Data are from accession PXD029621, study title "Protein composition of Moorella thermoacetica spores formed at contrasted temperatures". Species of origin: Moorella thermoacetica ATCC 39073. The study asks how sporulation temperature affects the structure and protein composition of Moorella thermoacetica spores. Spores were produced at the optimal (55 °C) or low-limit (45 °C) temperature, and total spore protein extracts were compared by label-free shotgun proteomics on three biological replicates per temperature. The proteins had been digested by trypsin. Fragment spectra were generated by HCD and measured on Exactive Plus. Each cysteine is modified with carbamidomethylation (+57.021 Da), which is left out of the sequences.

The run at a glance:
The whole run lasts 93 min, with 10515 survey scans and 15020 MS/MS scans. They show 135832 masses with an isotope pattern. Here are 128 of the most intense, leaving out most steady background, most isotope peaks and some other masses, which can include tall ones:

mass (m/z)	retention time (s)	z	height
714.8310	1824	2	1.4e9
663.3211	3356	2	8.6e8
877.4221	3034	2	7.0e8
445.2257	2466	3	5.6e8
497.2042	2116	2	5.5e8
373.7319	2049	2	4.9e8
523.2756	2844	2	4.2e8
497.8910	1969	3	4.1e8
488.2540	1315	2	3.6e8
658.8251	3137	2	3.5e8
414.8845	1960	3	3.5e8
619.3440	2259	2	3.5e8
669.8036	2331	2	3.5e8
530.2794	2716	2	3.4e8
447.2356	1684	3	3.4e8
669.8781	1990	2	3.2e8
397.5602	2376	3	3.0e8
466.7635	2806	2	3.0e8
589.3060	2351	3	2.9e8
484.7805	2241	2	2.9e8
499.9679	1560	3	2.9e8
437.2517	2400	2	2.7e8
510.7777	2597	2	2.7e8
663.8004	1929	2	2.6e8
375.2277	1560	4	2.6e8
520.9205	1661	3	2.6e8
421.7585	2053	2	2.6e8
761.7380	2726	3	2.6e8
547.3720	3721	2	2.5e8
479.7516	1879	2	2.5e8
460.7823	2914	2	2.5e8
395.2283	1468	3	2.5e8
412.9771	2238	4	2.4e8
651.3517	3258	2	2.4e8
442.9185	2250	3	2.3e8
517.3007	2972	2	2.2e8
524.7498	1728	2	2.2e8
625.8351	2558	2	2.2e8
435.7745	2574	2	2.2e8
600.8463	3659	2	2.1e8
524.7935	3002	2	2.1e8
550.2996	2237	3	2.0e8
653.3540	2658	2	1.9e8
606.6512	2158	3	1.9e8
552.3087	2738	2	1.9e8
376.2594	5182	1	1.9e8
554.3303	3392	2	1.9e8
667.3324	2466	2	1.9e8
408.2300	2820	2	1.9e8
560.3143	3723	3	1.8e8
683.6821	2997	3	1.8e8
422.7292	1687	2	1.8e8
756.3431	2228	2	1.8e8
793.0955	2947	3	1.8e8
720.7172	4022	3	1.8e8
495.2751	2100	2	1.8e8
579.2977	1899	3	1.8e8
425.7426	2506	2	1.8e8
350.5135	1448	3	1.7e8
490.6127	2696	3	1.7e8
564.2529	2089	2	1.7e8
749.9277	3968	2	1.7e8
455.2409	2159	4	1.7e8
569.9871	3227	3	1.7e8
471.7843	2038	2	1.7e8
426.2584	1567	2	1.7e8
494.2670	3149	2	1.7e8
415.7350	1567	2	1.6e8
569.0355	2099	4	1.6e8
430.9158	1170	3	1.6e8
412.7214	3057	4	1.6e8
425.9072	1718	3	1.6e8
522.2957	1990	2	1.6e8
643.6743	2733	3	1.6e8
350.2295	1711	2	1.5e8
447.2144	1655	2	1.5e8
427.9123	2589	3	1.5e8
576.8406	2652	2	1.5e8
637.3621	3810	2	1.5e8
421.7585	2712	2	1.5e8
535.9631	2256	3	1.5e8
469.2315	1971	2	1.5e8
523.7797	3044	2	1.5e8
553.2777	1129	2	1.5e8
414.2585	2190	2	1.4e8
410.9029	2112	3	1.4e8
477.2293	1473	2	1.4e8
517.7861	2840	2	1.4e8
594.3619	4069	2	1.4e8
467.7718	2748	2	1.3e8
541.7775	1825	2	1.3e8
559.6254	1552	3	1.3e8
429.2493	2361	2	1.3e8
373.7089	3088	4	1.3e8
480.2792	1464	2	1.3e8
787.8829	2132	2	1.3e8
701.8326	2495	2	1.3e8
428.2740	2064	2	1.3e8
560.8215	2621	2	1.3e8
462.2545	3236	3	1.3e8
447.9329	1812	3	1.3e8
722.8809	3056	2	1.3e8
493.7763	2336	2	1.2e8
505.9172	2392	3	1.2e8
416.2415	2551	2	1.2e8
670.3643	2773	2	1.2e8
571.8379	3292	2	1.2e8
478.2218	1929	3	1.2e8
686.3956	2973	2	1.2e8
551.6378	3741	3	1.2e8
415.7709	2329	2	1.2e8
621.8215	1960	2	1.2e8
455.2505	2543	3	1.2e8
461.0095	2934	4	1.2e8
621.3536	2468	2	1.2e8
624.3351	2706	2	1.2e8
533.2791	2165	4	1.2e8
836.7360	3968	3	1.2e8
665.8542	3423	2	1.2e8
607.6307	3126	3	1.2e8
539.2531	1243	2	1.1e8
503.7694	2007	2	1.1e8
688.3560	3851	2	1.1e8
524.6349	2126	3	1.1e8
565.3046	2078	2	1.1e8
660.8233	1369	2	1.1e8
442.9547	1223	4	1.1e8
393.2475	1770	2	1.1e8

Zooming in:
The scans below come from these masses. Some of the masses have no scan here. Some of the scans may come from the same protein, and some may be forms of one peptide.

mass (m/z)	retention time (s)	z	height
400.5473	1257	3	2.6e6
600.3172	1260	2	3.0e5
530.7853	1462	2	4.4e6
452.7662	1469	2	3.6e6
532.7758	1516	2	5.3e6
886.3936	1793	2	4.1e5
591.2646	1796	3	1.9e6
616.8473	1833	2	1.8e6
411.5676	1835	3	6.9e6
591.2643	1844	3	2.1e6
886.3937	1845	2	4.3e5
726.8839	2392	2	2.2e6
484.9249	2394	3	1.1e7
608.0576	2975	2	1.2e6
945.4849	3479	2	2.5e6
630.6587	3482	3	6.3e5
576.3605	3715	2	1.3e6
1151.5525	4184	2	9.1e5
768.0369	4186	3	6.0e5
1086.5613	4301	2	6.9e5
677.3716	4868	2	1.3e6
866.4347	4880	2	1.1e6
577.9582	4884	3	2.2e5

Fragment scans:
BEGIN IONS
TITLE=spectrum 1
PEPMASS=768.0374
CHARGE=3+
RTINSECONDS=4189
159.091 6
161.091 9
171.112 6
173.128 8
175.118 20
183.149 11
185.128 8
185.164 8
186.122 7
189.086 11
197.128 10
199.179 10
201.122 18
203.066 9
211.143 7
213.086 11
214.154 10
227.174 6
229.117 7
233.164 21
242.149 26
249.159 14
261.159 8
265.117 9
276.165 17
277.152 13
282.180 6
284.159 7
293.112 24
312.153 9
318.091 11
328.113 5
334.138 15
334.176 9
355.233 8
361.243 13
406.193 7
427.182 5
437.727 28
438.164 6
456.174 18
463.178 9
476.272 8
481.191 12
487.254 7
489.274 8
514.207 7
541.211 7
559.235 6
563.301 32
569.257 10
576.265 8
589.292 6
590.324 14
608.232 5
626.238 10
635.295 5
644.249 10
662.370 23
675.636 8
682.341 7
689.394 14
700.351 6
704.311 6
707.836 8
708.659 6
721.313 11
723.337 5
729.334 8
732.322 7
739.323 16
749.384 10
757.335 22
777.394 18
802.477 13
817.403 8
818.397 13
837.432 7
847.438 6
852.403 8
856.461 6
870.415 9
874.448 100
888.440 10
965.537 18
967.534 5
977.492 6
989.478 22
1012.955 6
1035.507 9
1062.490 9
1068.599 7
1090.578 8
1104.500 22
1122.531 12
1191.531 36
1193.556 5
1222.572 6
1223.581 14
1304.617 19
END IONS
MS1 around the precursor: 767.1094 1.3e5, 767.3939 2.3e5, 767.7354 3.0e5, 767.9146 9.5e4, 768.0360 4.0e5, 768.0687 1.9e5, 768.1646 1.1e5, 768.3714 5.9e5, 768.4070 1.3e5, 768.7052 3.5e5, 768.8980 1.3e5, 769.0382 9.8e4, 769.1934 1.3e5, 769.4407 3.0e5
What each peak is:
- y3 +TLK, 361.24
- y4 +D, 476.27
- y5 +S, 563.30
- y6 +V, 662.37
- y7 +D, 777.39
- y8 +P, 874.45
- y8++, 437.73
- y9 +D, 989.48
- y10 +D, 1104.50
- y11 +S, 1191.53
- y12 +L, 1304.62
- b2 +ST, 189.09
- b4 +YE, 481.19
- b5 +Y, 644.25
- b6 +L, 757.34
- b7 +I, 870.42
- y13-H2O++, 707.84
- b3-H2O, 334.14
- b4-H2O, 463.18
- b5-H2O, 626.24
- b6-H2O, 739.32
- b7-H2O, 852.40
- a2, 161.09
- int. PDV, 312.15
- int. SDD, 318.09
- int. DDP, 328.11
- int. LIQ, 355.23
- int. EYL, 406.19
- int. DPDV, 427.18
- int. YEY-H2O, 438.16
- int. YEY, 456.17
- int. YEYL, 569.26
Top candidate: STYEYLIQLSDDPDVSDTLK (prob. 0.99)
Probably co-isolated: LSLTSFAIDVEADR/2 at m/z 768.90, with y1 175.12, b2 201.12, y5 589.29, y7 817.40, y8 888.44, y9 1035.51, y10 1122.53, y11 1223.58

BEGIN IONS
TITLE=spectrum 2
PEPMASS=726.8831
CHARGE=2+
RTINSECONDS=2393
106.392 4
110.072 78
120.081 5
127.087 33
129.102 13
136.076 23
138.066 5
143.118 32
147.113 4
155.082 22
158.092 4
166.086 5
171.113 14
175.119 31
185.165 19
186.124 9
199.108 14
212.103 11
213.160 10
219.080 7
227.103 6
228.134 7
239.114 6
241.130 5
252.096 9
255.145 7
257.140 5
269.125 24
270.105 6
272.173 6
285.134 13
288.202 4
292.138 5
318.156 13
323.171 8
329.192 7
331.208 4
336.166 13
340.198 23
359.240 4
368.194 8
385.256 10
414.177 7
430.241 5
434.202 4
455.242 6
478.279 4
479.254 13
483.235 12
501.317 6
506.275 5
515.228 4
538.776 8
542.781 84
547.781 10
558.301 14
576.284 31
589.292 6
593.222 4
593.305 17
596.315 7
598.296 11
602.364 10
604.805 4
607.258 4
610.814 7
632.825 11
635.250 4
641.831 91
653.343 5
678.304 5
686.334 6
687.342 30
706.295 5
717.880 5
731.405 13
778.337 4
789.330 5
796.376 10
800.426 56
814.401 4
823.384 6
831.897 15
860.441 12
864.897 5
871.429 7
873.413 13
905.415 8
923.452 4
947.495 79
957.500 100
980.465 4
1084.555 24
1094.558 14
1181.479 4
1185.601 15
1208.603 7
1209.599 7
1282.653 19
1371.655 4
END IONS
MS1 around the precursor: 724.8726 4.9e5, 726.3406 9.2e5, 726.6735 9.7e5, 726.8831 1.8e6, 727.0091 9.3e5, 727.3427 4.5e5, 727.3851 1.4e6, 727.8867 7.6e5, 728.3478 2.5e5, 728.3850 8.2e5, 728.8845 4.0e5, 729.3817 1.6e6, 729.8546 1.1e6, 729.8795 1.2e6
What each peak is:
- y1 +R, 175.12
- y2 +P, 272.17
- y3 +G, 329.19
- y4 +T, 430.24
- y5 +Q, 558.30
- y6 +E, 687.34
- y7 +I, 800.43
- y8 +F, 947.50
- y9 +H, 1084.56
- y9++, 542.78
- y10 +T, 1185.60
- y10++, 593.31
- y11 +P, 1282.65
- y11++, 641.83
- b2 +GI, 171.11
- b5 +PTH, 506.28
- b6 +F, 653.34
- y1-NH3, 158.09
- y2-NH3, 255.15
- y11-H2O++, 632.83
- a2, 143.12
- a5, 478.28
- precursor-H2O++, 717.88
- int. GP-CO, 127.09
- int. GP, 155.08
- int. PT, 199.11
- int. TH, 239.11
- int. HF-CO, 257.14
- int. HF, 285.13
- int. PTH-H2O, 318.16
- int. PTH, 336.17
- int. PTHF, 483.24
- int. PTHFI, 596.32
- imm H, 110.07
- imm F, 120.08
Top candidate: GIPTHFIEQTGPR (prob. 0.99)

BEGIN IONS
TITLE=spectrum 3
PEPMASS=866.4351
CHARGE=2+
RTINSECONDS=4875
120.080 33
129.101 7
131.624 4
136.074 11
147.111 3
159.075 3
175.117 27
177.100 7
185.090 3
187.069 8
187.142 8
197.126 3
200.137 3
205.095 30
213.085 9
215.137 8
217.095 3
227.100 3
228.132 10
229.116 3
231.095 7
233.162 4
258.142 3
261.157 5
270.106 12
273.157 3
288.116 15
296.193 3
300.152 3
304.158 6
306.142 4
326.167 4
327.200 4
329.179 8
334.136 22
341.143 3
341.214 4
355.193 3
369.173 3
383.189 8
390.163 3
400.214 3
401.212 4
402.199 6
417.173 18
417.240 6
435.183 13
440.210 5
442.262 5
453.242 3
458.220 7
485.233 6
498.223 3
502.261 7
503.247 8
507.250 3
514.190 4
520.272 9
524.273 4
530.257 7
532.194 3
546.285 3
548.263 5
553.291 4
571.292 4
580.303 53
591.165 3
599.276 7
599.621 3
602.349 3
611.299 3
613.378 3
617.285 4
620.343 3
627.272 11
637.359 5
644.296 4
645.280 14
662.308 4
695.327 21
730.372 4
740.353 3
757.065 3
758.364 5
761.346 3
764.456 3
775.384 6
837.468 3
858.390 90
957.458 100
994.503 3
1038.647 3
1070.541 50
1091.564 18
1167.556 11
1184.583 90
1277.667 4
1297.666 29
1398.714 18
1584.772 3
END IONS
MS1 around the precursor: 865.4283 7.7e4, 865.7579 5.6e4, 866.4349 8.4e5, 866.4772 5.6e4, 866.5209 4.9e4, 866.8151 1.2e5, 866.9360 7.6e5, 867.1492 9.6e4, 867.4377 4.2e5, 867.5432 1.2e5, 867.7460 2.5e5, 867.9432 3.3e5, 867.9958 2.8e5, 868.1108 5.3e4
What each peak is:
- y1 +R, 175.12
- y2 +E, 304.16
- y3 +L, 417.24
- y4 +Y, 580.30
- y5 +D, 695.33
- y6 +Y, 858.39
- y7 +V, 957.46
- y8 +L, 1070.54
- y9 +N, 1184.58
- y10 +L, 1297.67
- y11 +T, 1398.71
- y13 +GE, 1584.77
- b2 +FG, 205.10
- b3 +E, 334.14
- b4 +T, 435.18
- b5 +L, 548.26
- b6 +N, 662.31
- b7 +L, 775.38
- y3-NH3, 400.21
- y9-NH3, 1167.56
- b4-H2O, 417.17
- b5-H2O, 530.26
- b6-H2O, 644.30
- b6-NH3, 645.28
- b7-NH3, 758.36
- a2, 177.10
- a3, 306.14
- a5, 520.27
- int. GE-CO, 159.08
- int. GE, 187.07
- int. TL-CO, 187.14
- int. TL-H2O, 197.13
- int. LN-CO, 200.14
- int. ET-H2O, 213.09
- int. TL, 215.14
- int. LN, 228.13
- int. ET, 231.10
- int. GET-H2O, 270.11
- int. GET, 288.12
- int. NLV, 327.20
- int. TLN, 329.18
- int. LNL, 341.21
- int. TLNL, 442.26
- int. ETLN, 458.22
- imm F, 120.08
- imm Y, 136.07
Top candidate: FGETLNLVYDYLER (prob. 0.99)

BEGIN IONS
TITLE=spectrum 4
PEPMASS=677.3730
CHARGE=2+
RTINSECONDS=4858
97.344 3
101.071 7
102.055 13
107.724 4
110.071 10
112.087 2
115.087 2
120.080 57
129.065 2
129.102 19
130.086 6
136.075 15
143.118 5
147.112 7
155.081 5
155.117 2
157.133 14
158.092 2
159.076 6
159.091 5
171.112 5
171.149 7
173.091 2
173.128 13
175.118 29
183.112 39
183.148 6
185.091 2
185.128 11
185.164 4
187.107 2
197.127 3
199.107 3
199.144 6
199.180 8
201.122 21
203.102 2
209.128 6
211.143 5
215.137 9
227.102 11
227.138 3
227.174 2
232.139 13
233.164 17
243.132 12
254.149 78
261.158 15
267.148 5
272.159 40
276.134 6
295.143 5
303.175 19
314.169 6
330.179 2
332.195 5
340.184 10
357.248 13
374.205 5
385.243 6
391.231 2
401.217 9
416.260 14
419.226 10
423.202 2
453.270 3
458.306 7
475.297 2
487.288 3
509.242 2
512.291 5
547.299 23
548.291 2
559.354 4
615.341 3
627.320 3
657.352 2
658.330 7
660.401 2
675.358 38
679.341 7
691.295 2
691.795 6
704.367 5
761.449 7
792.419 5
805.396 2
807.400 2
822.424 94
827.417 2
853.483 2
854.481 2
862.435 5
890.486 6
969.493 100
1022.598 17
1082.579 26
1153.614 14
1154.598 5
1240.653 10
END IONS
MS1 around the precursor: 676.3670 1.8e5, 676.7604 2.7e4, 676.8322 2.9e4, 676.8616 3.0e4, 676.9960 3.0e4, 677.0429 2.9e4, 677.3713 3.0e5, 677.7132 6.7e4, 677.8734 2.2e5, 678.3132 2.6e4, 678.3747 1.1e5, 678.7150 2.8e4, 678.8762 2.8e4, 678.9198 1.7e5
What each peak is:
- y1 +R, 175.12
- y2 +G, 232.14
- y3 +A, 303.18
- y4 +L, 416.26
- y5 +M, 547.30
- y6 +Q, 675.36
- y7 +F, 822.42
- y8 +F, 969.49
- y9 +L, 1082.58
- y10 +A, 1153.61
- y11 +S, 1240.65
- b2 +LS, 201.12
- b3 +A, 272.16
- b4 +L, 385.24
- y1-NH3, 158.09
- y6-NH3, 658.33
- y7-NH3, 805.40
- b2-H2O, 183.11
- b3-H2O, 254.15
- a2, 173.13
- a4, 357.25
- int. AG, 129.07
- int. AL-CO, 157.13
- int. SA, 159.08
- int. AL, 185.13
- int. LF-CO, 233.16
- int. LF, 261.16
- int. FF-CO, 267.15
- int. FQ, 276.13
- int. FF, 295.14
- int. ALF, 332.20
- int. SALF, 419.23
- int. FFQ, 423.20
- imm Q, 101.07
- imm R-NH3, 112.09
- imm F, 120.08
Top candidate: LSALFFQMLAGR (prob. 0.99)

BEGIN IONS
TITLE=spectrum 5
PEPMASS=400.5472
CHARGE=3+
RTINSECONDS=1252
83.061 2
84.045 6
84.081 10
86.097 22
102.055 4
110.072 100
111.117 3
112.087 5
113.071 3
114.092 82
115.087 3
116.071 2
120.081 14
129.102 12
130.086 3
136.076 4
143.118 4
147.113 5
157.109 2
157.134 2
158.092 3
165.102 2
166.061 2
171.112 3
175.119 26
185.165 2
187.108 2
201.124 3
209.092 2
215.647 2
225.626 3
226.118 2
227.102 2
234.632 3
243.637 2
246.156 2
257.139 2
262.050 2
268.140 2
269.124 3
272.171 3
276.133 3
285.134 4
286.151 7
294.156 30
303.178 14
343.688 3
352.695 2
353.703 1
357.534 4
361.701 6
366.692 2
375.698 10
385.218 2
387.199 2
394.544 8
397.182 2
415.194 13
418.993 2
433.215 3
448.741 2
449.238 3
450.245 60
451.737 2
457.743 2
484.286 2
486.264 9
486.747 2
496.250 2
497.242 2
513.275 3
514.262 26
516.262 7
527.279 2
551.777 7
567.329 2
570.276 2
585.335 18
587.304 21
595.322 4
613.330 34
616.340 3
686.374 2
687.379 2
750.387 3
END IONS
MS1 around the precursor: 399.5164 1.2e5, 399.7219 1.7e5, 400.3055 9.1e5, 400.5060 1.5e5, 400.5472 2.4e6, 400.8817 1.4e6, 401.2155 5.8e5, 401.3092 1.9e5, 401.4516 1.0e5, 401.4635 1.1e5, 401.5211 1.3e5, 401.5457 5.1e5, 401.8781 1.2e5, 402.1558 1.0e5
What each peak is:
- y1 +R, 175.12
- y2 +Q, 303.18
- y3 +F, 450.25
- y3++, 225.63
- y4 +H, 587.30
- y4++, 294.16
- y5 +V, 686.37
- y5++, 343.69
- y7++ +EV, 457.74
- y8+++ +R, 357.53
- b2 +ER, 286.15
- b3 +E, 415.19
- b4 +V, 514.26
- b5 +V, 613.33
- b6 +H, 750.39
- b6++, 375.70
- y1-H2O, 157.11
- y1-NH3, 158.09
- y3-NH3, 433.22
- y4-NH3, 570.28
- y7-H2O++, 448.74
- y8-NH3++, 527.28
- b2-H2O, 268.14
- b2-NH3, 269.12
- b3-H2O, 397.18
- b4-H2O, 496.25
- b5-H2O, 595.32
- b6-H2O++, 366.69
- a1, 102.06
- a3, 387.20
- a4, 486.26
- a5, 585.34
- precursor-H2O+++, 394.54
- int. HF-CO, 257.14
- int. FQ, 276.13
- int. HF, 285.13
- int. REV, 385.22
- int. REVV, 484.29
- imm E-H2O, 84.05
- imm H, 110.07
- imm R-NH3, 112.09
- imm F, 120.08
Top candidate: EREVVHFQR (prob. 0.99)

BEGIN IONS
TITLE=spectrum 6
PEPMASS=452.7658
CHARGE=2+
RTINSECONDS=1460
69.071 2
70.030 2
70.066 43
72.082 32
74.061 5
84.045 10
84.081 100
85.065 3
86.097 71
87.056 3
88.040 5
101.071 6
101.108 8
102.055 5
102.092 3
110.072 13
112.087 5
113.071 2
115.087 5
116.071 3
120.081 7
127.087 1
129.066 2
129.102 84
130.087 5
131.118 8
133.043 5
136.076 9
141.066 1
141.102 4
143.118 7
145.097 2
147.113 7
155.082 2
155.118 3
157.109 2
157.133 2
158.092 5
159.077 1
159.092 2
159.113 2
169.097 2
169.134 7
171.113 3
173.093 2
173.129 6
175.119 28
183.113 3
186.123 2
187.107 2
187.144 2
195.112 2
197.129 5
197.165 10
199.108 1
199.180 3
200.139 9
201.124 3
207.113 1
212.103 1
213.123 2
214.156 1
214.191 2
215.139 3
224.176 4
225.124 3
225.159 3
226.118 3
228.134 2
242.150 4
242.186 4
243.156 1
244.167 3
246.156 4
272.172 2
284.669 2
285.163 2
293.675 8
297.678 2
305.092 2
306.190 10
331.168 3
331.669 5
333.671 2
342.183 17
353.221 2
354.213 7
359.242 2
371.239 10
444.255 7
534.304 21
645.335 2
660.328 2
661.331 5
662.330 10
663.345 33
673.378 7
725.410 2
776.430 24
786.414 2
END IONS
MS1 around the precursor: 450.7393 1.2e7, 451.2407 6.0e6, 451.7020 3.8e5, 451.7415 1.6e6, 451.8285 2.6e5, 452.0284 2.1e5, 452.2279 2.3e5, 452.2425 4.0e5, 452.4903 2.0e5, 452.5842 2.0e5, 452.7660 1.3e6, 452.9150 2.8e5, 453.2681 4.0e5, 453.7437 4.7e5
What each peak is:
- y1 +R, 175.12
- y3 +PV, 371.24
- y4 +Y, 534.30
- y5 +E, 663.35
- y6 +L, 776.43
- b2 +KL, 242.19
- y1-H2O, 157.11
- y1-NH3, 158.09
- y3-NH3, 354.21
- y5-H2O, 645.34
- b2-H2O, 224.18
- b2-NH3, 225.16
- b3-H2O, 353.22
- a1, 101.11
- a2, 214.19
- precursor-NH3++, 444.26
- imm P, 70.07
- imm V, 72.08
- imm E-H2O, 84.05
- imm K-NH3, 84.08
- imm L/I, 86.10
- imm E, 102.06
- imm R-NH3, 112.09
- imm Y, 136.08
Top candidate: KLEYPVR (prob. 0.99)

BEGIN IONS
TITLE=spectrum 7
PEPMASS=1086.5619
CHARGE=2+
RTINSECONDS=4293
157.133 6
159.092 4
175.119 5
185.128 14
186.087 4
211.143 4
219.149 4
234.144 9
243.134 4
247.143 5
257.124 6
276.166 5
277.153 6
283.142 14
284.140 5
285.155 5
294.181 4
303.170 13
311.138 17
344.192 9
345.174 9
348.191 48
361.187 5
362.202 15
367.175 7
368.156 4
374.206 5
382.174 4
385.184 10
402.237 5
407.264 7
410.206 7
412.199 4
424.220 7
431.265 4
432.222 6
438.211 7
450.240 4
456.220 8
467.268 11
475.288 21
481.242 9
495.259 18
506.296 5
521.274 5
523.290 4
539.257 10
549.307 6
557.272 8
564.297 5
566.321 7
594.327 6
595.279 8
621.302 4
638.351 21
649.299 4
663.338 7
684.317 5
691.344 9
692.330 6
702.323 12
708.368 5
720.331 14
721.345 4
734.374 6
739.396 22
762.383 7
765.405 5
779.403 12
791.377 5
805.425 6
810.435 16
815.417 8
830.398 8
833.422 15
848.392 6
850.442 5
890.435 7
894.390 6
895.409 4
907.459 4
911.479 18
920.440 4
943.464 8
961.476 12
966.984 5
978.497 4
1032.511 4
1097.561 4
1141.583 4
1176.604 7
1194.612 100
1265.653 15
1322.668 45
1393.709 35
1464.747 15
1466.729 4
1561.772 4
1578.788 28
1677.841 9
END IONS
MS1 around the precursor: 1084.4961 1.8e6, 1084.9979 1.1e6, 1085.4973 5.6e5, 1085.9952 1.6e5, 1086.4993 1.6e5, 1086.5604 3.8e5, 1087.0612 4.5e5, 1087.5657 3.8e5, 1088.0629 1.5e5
What each peak is:
- y2 +SK, 234.14
- y3 +Q, 362.20
- y4 +I, 475.29
- y5 +Y, 638.35
- y6 +T, 739.40
- y7 +A, 810.44
- y8 +T, 911.48
- y9 +W, 1097.56
- y10 +P, 1194.61
- y11 +A, 1265.65
- y12 +G, 1322.67
- y13 +A, 1393.71
- y14 +A, 1464.75
- y15 +N, 1578.79
- y16 +V, 1677.84
- b2 +AL, 185.13
- b3 +Y, 348.19
- b4 +F, 495.26
- b5 +V, 594.33
- b6 +N, 708.37
- b7 +A, 779.40
- b8 +A, 850.44
- b9 +G, 907.46
- b10 +A, 978.50
- y3-H2O, 344.19
- y3-NH3, 345.17
- y10-H2O, 1176.60
- y15-NH3, 1561.77
- b6-NH3, 691.34
- b7-NH3, 762.38
- b8-NH3, 833.42
- b9-NH3, 890.44
- b10-NH3, 961.48
- a2, 157.13
- int. NA, 186.09
- int. FV-CO, 219.15
- int. FV, 247.14
- int. NAA, 257.12
- int. LY, 277.15
- int. YF-CO, 283.14
- int. PW, 284.14
- int. VNA, 285.16
- int. YF, 311.14
- int. FVN, 361.19
- int. PWT-H2O, 367.18
- int. PWT, 385.18
- int. YFV, 410.21
- int. GAPW, 412.20
- int. LYF, 424.22
- int. FVNA, 432.22
- int. APWT, 456.22
- int. LYFV, 523.29
- int. PWTAT, 557.27
- int. PWTATY, 720.33
- imm W, 159.09
Top candidate: ALYFVNAAGAPWTATYIQSK (prob. 0.99)

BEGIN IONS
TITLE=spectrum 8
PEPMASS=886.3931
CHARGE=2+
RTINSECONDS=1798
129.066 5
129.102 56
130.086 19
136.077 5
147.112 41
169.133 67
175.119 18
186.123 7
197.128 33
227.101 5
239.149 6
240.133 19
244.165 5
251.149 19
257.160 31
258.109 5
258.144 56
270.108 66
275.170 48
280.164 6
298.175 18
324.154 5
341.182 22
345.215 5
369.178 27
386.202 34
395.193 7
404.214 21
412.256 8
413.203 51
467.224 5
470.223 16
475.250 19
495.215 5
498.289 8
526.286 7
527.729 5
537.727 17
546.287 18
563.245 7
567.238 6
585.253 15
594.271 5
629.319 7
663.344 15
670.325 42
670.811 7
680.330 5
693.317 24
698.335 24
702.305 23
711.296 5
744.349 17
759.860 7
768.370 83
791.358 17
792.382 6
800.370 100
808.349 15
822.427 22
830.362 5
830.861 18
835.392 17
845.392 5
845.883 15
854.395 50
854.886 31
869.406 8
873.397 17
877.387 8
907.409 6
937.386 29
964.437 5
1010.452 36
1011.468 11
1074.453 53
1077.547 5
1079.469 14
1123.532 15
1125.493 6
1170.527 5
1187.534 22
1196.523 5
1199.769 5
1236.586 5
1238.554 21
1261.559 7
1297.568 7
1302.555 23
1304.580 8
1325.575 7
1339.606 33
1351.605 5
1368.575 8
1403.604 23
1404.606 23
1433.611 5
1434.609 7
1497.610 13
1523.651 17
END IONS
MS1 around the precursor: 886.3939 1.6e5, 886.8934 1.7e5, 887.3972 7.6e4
What each peak is:
- y1 +K, 147.11
- y2 +Q, 275.17
- y3 +E, 404.21
- y4 +A, 475.25
- y5 +A, 546.29
- y6 +M(ox), 693.32
- y7 +D, 808.35
- y8 +E, 937.39
- y9 +H, 1074.45
- y9++, 537.73
- y10 +L, 1187.53
- y10++, 594.27
- y11 +D, 1302.56
- y12 +T, 1403.60
- y12++, 702.31
- y14++ +PV, 800.37
- b3 +GDP, 270.11
- b4 +V, 369.18
- b5 +T, 470.22
- b6 +D, 585.25
- b7 +L, 698.34
- b8 +H, 835.39
- b9 +E, 964.44
- b10 +D, 1079.47
- b13 +M(ox)AA, 1368.58
- b14 +E, 1497.61
- y1-H2O, 129.10
- y1-NH3, 130.09
- y2-H2O, 257.16
- y2-NH3, 258.14
- y3-H2O, 386.20
- y7-CH4SO, 744.35
- y8-CH4SO, 873.40
- y9-CH4SO, 1010.45
- y10-CH4SO, 1123.53
- y11-CH4SO, 1238.55
- y12-CH4SO, 1339.61
- y14-CH4SO++, 768.37
- y14-H2O++, 791.36
- b6-H2O, 567.24
- b7-H2O, 680.33
- b13-CH4SO, 1304.58
- b14-CH4SO, 1433.61
- a4, 341.18
- precursor-CH4SO++, 854.40
- precursor-H2O++, 877.39
- int. PV-CO, 169.13
- int. PV, 197.13
- int. LH, 251.15
- int. EQ, 258.11
- int. PVT-H2O, 280.16
- int. PVT, 298.18
- int. DPVT, 413.20
- int. TDLH, 467.22
- int. DLHE, 495.22
- int. PVTDL, 526.29
- int. PVTDLH, 663.34
- y12 M+1, 1404.61
- b14-CH4SO M+1, 1434.61
Top candidate: GDPVTDLHEDM(ox)AAEQK (prob. 0.99)

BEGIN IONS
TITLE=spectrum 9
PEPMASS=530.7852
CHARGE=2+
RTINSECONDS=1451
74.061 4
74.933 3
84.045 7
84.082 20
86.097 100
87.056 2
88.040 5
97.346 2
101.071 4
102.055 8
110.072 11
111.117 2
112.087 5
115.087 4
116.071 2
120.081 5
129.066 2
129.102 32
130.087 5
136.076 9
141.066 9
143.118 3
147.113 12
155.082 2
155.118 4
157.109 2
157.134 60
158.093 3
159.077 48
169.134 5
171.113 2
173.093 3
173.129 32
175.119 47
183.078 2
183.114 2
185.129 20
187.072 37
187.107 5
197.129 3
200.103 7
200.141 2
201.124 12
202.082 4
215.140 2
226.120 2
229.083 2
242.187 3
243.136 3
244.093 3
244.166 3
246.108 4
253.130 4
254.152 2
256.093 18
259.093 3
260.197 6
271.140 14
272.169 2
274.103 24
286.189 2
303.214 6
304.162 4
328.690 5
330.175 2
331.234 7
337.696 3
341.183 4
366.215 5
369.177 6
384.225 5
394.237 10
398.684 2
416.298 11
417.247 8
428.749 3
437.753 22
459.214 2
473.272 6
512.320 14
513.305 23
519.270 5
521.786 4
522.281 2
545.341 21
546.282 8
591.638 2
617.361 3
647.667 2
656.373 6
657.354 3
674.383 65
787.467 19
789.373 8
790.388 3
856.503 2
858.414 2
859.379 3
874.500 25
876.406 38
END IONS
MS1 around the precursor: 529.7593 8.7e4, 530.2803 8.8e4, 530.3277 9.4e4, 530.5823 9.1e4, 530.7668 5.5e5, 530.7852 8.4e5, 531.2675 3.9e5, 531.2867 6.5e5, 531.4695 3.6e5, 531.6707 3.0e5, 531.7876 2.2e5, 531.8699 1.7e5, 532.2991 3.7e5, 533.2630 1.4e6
What each peak is:
- y1 +R, 175.12
- y2 +K, 303.21
- y3 +I, 416.30
- y4 +E, 545.34
- y5 +E, 674.38
- y5++, 337.70
- y6 +I, 787.47
- y6++, 394.24
- y7 +S, 874.50
- y7++, 437.75
- y8++ +A, 473.27
- b2 +DA, 187.07
- b3 +S, 274.10
- y1-H2O, 157.11
- y1-NH3, 158.09
- y2-NH3, 286.19
- y5-H2O, 656.37
- y5-NH3, 657.35
- y5-H2O++, 328.69
- y7-H2O++, 428.75
- b3-H2O, 256.09
- b4-H2O, 369.18
- a1, 88.04
- a2, 159.08
- a3, 246.11
- int. SI-CO, 173.13
- int. SI-H2O, 183.11
- int. SI, 201.12
- int. IE-CO, 215.14
- int. IK, 242.19
- int. IE, 243.14
- int. EE, 259.09
- imm E-H2O, 84.05
- imm K-NH3, 84.08
- imm L/I, 86.10
- imm E, 102.06
- imm R-NH3, 112.09
Top candidate: DASIEEIKR (prob. 0.99)

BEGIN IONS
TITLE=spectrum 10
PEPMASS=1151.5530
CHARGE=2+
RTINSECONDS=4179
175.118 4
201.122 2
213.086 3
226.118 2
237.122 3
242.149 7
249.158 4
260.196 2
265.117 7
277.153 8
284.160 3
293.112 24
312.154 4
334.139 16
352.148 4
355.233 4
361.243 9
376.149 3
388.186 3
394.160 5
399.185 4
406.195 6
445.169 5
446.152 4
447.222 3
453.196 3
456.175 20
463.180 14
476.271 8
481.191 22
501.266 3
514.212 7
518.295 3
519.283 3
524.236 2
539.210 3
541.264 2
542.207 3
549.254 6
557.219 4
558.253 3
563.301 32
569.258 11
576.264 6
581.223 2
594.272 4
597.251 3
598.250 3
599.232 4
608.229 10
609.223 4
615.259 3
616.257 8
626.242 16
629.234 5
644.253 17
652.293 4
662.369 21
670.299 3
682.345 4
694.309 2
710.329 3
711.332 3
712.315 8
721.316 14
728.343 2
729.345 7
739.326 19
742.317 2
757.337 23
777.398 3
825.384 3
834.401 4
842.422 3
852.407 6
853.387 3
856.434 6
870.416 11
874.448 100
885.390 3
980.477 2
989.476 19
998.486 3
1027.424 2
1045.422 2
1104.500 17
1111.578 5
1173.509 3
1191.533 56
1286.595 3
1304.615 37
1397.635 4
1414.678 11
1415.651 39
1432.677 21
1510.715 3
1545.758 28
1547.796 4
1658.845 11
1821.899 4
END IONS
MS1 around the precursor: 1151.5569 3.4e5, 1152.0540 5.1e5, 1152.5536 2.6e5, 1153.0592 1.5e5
The same neutral mass as scan 1, in a different charge state and at about the same time. The peaks in common include that scan's y5, y6, y7, y8, y9, y10, y11 and y12.
What each peak is:
- y2 +LK, 260.20
- y3 +T, 361.24
- y4 +D, 476.27
- y5 +S, 563.30
- y6 +V, 662.37
- y7 +D, 777.40
- y8 +P, 874.45
- y9 +D, 989.48
- y10 +D, 1104.50
- y11 +S, 1191.53
- y12 +L, 1304.62
- y13 +Q, 1432.68
- y14 +I, 1545.76
- y15 +L, 1658.85
- y16 +Y, 1821.90
- b3 +STY, 352.15
- b4 +E, 481.19
- b5 +Y, 644.25
- b6 +L, 757.34
- b7 +I, 870.42
- b8 +Q, 998.49
- y8-H2O, 856.43
- y12-H2O, 1286.60
- y13-NH3, 1415.65
- b3-H2O, 334.14
- b4-H2O, 463.18
- b5-H2O, 626.24
- b6-H2O, 739.33
- b7-H2O, 852.41
- b8-H2O, 980.48
- a4, 453.20
- a5, 616.26
- a6, 729.35
- a7, 842.42
- int. LS, 201.12
- int. DP, 213.09
- int. TY-CO, 237.12
- int. IQ, 242.15
- int. YL-CO, 249.16
- int. TY, 265.12
- int. YL, 277.15
- int. YE, 293.11
- int. PDV, 312.15
- int. LIQ, 355.23
- int. TYE-H2O, 376.15
- int. EYL-H2O, 388.19
- int. TYE, 394.16
- int. PDVS, 399.19
- int. EYL, 406.20
- int. YEY, 456.18
- int. PDVSD, 514.21
- int. YLIQ, 518.30
- int. EYLI, 519.28
- int. TYEY, 557.22
- int. YEYL, 569.26
- int. PDVSDT, 615.26
Top candidate: STYEYLIQLSDDPDVSDTLK (prob. 0.99)

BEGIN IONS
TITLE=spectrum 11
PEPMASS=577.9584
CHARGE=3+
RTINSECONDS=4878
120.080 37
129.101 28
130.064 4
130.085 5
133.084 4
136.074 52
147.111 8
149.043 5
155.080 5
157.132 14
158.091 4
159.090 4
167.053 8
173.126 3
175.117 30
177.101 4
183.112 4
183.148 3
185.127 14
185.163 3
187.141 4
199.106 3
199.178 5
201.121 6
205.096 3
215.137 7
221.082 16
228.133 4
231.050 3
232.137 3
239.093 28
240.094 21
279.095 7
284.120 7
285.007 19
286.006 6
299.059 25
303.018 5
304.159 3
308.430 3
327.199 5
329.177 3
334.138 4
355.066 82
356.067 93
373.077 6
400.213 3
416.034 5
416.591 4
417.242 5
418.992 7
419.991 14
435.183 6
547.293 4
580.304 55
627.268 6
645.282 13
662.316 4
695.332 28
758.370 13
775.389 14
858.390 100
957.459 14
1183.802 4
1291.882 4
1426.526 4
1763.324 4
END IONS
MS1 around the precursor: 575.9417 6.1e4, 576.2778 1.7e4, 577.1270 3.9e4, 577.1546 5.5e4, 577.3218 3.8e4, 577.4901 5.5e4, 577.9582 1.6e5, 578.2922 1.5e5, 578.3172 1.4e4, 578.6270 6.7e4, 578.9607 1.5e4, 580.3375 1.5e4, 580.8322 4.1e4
The same neutral mass as scan 3, in a different charge state and at about the same time. Recurring here: that scan's b7, y1, y2, y3, y4, y5, y6 and y7.
What each peak is:
- y1 +R, 175.12
- y2 +E, 304.16
- y3 +L, 417.24
- y4 +Y, 580.30
- y5 +D, 695.33
- y6 +Y, 858.39
- y7 +V, 957.46
- b2 +FG, 205.10
- b3 +E, 334.14
- b4 +T, 435.18
- b6 +LN, 662.32
- b7 +L, 775.39
- y1-NH3, 158.09
- y3-NH3, 400.21
- b6-NH3, 645.28
- b7-NH3, 758.37
- a2, 177.10
- int. TL-CO, 187.14
- int. TL, 215.14
- int. LN, 228.13
- int. YD, 279.10
- int. NLV, 327.20
- int. TLN, 329.18
- imm F, 120.08
- imm Y, 136.07
Top candidate: FGETLNLVYDYLER (prob. 0.99)

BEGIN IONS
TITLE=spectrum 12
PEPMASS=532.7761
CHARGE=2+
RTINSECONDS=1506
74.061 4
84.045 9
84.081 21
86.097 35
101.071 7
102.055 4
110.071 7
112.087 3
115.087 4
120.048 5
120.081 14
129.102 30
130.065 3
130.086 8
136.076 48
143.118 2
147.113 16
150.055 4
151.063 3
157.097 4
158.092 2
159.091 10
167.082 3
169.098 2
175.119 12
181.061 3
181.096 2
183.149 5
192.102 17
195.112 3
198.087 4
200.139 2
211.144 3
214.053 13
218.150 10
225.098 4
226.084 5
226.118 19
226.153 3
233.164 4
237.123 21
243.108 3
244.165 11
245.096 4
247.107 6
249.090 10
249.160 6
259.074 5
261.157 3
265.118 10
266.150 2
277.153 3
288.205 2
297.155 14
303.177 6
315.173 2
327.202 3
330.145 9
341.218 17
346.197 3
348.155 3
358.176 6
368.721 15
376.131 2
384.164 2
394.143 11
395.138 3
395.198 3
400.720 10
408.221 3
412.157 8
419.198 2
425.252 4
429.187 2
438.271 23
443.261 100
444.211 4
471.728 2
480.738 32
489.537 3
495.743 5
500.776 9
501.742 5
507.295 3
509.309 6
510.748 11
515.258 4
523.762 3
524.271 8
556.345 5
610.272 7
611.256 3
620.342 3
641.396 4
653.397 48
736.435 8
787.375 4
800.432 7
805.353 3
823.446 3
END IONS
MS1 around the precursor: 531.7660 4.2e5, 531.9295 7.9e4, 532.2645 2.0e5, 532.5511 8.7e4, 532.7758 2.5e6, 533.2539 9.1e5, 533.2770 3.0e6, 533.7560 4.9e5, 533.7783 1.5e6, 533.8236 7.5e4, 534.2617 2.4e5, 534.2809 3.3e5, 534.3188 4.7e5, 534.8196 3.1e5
What each peak is:
- y1 +K, 147.11
- y2 +A, 218.15
- y4 +PQ, 443.26
- y5 +I, 556.35
- y6 +P, 653.40
- y6++, 327.20
- y7 +M(ox), 800.43
- y7++, 400.72
- b2 +YT, 265.12
- b3 +M(ox), 412.16
- y1-H2O, 129.10
- y1-NH3, 130.09
- y2-H2O, 200.14
- y4-H2O, 425.25
- y7-CH4SO, 736.44
- y7-CH4SO++, 368.72
- b2-H2O, 247.11
- b3-CH4SO, 348.16
- b3-H2O, 394.14
- a2, 237.12
- precursor-CH4SO++, 500.78
- int. PI-CO, 183.15
- int. PI, 211.14
- int. PQ, 226.12
- int. M(ox)P, 245.10
- int. TM(ox), 249.09
- int. PQA, 297.16
- int. PIPQA, 507.30
- imm T, 74.06
- imm Q-NH3, 84.05
- imm K-NH3, 84.08
- imm L/I, 86.10
- imm Q, 101.07
- imm Y, 136.08
Top candidate: YTM(ox)PIPQAK (prob. 0.99)

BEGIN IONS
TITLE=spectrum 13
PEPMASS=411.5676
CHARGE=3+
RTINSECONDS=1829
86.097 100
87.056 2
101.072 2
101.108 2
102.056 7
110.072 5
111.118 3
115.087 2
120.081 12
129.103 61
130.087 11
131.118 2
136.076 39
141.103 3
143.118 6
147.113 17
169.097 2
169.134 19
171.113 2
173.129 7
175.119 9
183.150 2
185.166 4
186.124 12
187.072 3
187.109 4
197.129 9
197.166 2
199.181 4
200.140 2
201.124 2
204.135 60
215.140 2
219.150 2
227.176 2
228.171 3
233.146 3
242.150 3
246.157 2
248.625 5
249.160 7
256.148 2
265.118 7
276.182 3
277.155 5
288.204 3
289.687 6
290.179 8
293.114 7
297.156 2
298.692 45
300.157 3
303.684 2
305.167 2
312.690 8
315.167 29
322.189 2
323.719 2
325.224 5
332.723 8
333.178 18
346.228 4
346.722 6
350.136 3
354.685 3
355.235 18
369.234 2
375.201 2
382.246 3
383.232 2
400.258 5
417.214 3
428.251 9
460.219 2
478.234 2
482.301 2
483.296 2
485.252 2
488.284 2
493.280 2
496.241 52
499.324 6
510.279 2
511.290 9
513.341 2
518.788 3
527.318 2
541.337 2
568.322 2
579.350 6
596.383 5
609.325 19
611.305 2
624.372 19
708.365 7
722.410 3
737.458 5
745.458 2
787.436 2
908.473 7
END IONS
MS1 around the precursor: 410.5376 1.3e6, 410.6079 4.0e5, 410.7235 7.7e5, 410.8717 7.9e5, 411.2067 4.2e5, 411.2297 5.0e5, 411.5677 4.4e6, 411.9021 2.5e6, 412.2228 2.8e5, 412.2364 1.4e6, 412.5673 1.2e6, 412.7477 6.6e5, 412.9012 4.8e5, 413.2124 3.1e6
What each peak is:
- y1 +K, 147.11
- y2 +G, 204.14
- y3 +E, 333.18
- y4 +Y, 496.24
- y4++, 248.63
- y5 +L, 609.33
- y5++, 305.17
- y6 +L, 722.41
- y8 +GE, 908.47
- y9++ +K, 518.79
- y10++ +V, 568.32
- b2 +PV, 197.13
- b3 +K, 325.22
- b4 +G, 382.25
- b5 +E, 511.29
- b5++, 256.15
- b6 +L, 624.37
- b6++, 312.69
- b7 +L, 737.46
- b7++, 369.23
- y1-H2O, 129.10
- y1-NH3, 130.09
- y2-H2O, 186.12
- y2-NH3, 187.11
- y3-H2O, 315.17
- y4-H2O, 478.23
- y9-NH3++, 510.28
- b5-H2O, 493.28
- b6-H2O++, 303.68
- a2, 169.13
- a5, 483.30
- int. GE, 187.07
- int. LL-CO, 199.18
- int. LL, 227.18
- int. VK, 228.17
- int. LY-CO, 249.16
- int. YE-CO, 265.12
- int. LY, 277.16
- int. YE, 293.11
- int. GEL, 300.16
- int. YEG, 350.14
- int. KGEL, 428.25
- imm L/I, 86.10
- imm K, 101.11
- imm E, 102.06
- imm Y, 136.08
Top candidate: PVKGELLYEGK (prob. 0.99)

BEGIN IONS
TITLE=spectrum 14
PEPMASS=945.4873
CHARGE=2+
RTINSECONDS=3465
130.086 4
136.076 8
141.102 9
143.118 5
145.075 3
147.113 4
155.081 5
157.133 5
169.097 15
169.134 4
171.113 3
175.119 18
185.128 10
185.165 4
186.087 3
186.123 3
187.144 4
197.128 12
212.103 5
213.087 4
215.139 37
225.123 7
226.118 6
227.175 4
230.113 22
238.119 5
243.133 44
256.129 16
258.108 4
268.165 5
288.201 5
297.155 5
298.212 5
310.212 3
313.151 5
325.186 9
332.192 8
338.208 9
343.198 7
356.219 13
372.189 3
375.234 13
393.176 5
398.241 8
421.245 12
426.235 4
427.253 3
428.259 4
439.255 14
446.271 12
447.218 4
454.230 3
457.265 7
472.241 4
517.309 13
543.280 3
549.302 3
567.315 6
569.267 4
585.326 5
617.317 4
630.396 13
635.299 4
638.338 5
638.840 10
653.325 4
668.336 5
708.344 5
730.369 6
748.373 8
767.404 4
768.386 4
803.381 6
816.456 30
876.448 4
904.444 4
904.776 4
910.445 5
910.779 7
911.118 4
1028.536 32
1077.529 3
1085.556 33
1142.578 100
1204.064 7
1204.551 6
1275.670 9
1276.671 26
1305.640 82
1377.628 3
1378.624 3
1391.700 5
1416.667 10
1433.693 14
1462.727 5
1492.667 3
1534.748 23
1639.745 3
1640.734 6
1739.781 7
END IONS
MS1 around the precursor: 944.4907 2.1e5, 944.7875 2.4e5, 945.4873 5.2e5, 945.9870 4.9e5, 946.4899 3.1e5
What each peak is:
- y1 +R, 175.12
- y2 +L, 288.20
- y3 +S, 375.23
- y4 +A, 446.27
- y5 +A, 517.31
- y6 +L, 630.40
- y8 +GE, 816.46
- y10 +PD, 1028.54
- y11 +G, 1085.56
- y11++, 543.28
- y12 +G, 1142.58
- y13 +Y, 1305.64
- y13++, 653.33
- y14 +Q, 1433.69
- y15 +T, 1534.75
- b2 +EI, 243.13
- b3 +I, 356.22
- b4 +T, 457.27
- b5 +Q, 585.33
- y4-H2O, 428.26
- y14-NH3, 1416.67
- y14-H2O++, 708.34
- b2-H2O, 225.12
- b3-H2O, 338.21
- b4-H2O, 439.26
- b5-H2O, 567.32
- b6-H2O, 730.37
- a2, 215.14
- int. GP, 155.08
- int. LA-CO, 157.13
- int. LA, 185.13
- int. GGP, 212.10
- int. PD, 213.09
- int. II, 227.18
- int. TQ, 230.11
- int. ITQ-H2O, 325.19
- int. ITQ, 343.20
- int. TQY, 393.18
- imm Y, 136.08
Top candidate: EIITQYGGPDGELAASLR (prob. 0.99)

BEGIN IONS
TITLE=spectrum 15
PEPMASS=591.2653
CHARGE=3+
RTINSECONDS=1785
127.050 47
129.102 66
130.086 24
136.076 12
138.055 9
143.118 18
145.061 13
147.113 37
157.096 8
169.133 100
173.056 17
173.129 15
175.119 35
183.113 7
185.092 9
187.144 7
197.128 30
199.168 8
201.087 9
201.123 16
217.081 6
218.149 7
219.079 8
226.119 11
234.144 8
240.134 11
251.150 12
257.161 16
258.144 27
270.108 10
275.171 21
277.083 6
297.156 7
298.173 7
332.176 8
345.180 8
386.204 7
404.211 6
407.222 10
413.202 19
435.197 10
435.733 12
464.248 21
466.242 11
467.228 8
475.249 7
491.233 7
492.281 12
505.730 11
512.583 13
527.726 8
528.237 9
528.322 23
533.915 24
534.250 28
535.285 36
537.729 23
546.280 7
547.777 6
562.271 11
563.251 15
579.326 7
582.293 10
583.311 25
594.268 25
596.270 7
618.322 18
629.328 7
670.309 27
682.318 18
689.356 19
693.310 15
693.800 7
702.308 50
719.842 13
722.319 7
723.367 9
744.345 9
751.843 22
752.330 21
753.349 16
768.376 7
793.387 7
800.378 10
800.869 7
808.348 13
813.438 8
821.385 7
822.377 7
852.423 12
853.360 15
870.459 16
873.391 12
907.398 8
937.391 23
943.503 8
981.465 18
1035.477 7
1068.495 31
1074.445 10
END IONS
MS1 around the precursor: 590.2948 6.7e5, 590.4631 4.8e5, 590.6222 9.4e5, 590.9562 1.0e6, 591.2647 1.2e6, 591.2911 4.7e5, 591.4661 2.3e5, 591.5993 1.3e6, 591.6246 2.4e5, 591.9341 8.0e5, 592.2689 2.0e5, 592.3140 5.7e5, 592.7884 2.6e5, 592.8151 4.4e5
Same neutral mass as scan 8, at another charge and at about the same time. Shared peaks include that scan's y4, y5, y7, y8, y9, y9++, y10++ and y12++.
What each peak is:
- y1 +K, 147.11
- y2 +Q, 275.17
- y3 +E, 404.21
- y4 +A, 475.25
- y5 +A, 546.28
- y7 +DM(ox), 808.35
- y8 +E, 937.39
- y9 +H, 1074.45
- y9++, 537.73
- y10++ +L, 594.27
- y12++ +TD, 702.31
- y13++ +V, 751.84
- y14+++ +P, 533.92
- b2 +GD, 173.06
- b3 +P, 270.11
- y1-H2O, 129.10
- y1-NH3, 130.09
- y2-H2O, 257.16
- y2-NH3, 258.14
- y3-H2O, 386.20
- y6-CH4SO, 629.33
- y8-CH4SO, 873.39
- y9-CH4SO++, 505.73
- y10-CH4SO++, 562.27
- y12-CH4SO++, 670.31
- y12-NH3++, 693.80
- y13-CH4SO++, 719.84
- a2, 145.06
- int. PVT, 298.17
- int. DPVT, 413.20
- y14+++ M+1, 534.25
Top candidate: GDPVTDLHEDM(ox)AAEQK (prob. 0.99)

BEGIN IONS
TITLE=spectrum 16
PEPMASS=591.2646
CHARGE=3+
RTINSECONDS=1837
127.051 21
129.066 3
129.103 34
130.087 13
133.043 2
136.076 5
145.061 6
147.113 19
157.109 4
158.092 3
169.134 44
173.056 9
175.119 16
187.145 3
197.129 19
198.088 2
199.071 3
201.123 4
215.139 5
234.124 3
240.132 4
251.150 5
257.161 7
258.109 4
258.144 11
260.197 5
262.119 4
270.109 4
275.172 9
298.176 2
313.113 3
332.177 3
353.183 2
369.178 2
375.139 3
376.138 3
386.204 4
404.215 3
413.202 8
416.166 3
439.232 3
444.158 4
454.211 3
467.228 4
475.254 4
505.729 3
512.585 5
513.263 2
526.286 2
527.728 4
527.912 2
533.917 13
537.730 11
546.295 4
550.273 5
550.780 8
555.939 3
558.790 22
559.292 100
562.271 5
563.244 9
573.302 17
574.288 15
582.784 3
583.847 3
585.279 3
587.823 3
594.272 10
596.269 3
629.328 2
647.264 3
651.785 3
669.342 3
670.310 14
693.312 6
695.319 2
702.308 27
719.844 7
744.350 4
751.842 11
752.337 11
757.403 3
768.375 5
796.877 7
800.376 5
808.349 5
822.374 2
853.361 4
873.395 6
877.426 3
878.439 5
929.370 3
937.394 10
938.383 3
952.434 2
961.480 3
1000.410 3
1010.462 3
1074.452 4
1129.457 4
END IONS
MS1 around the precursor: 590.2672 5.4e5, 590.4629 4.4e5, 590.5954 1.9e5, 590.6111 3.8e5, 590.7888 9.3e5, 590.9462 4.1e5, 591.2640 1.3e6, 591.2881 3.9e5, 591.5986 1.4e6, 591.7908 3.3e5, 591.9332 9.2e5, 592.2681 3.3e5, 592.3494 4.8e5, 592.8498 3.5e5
Same neutral mass as scan 8, at another charge. Shared peaks include scan 8's y5, y7, y8, y9, y9++, y10++, y12++ and y14++.
What each peak is:
- y1 +K, 147.11
- y2 +Q, 275.17
- y3 +E, 404.22
- y4 +A, 475.25
- y5 +A, 546.30
- y7 +DM(ox), 808.35
- y8 +E, 937.39
- y9 +H, 1074.45
- y9++, 537.73
- y10++ +L, 594.27
- y11++ +D, 651.79
- y12++ +T, 702.31
- y13++ +V, 751.84
- y14++ +P, 800.38
- y14+++, 533.92
- b2 +GD, 173.06
- b3 +P, 270.11
- b4 +V, 369.18
- y1-H2O, 129.10
- y1-NH3, 130.09
- y2-H2O, 257.16
- y2-NH3, 258.14
- y3-H2O, 386.20
- y6-CH4SO, 629.33
- y7-CH4SO, 744.35
- y8-CH4SO, 873.40
- y9-CH4SO++, 505.73
- y10-CH4SO++, 562.27
- y12-CH4SO++, 670.31
- y13-CH4SO++, 719.84
- y14-CH4SO++, 768.38
- a2, 145.06
- int. PVT, 298.18
- int. DPVT, 413.20
- int. TDLH, 467.23
- int. PVTDL, 526.29
- y13++ M+1, 752.34
Top candidate: GDPVTDLHEDM(ox)AAEQK (prob. 0.99)

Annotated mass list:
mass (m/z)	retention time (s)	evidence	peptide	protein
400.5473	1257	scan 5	EREVVHFQR	Manganese containing catalase (Q2RIN4)
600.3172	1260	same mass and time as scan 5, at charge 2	EREVVHFQR	Manganese containing catalase (Q2RIN4)
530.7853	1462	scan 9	DASIEEIKR	Manganese containing catalase (Q2RIN4)
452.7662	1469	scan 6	KLEYPVR	Manganese containing catalase (Q2RIN4)
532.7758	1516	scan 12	YTM(ox)PIPQAK	Manganese containing catalase (Q2RIN4)
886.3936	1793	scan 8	GDPVTDLHEDM(ox)AAEQK	Manganese containing catalase (Q2RIN4)
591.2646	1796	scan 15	GDPVTDLHEDM(ox)AAEQK	Manganese containing catalase (Q2RIN4)
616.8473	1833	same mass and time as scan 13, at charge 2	PVKGELLYEGK	purC
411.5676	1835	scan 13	PVKGELLYEGK	purC
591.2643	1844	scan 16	GDPVTDLHEDM(ox)AAEQK	Manganese containing catalase (Q2RIN4)
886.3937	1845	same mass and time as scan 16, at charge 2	GDPVTDLHEDM(ox)AAEQK	Manganese containing catalase (Q2RIN4)
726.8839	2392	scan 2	GIPTHFIEQTGPR	purC
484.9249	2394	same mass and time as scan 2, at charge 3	GIPTHFIEQTGPR	purC
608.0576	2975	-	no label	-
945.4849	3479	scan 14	EIITQYGGPDGELAASLR	Manganese containing catalase (Q2RIN4)
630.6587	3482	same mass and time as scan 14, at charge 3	EIITQYGGPDGELAASLR	Manganese containing catalase (Q2RIN4)
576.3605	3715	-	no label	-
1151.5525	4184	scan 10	STYEYLIQLSDDPDVSDTLK	Manganese containing catalase (Q2RIN4)
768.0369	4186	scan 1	STYEYLIQLSDDPDVSDTLK	Manganese containing catalase (Q2RIN4)
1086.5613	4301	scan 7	ALYFVNAAGAPWTATYIQSK	Manganese containing catalase (Q2RIN4)
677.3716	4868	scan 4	LSALFFQMLAGR	purC
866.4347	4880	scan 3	FGETLNLVYDYLER	Manganese containing catalase (Q2RIN4)
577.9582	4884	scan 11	FGETLNLVYDYLER	Manganese containing catalase (Q2RIN4)

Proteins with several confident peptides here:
- Scans 1, 3, 5, 6, 7, 8, 9, 10, 11, 12, 14, 15 and 16: 9 peptides of Manganese containing catalase (Moth_1392, Q2RIN4). These scans cover residues 7-13, 24-41, 47-55, 82-90, 103-138, 141-160 and 164-186 of its 190 residues.
- Scans 2, 4 and 13: 3 peptides of Phosphoribosylaminoimidazole-succinocarboxamide synthase (purC, Q2RGU2). These scans cover residues 2-12 and 54-78 of its 244 residues.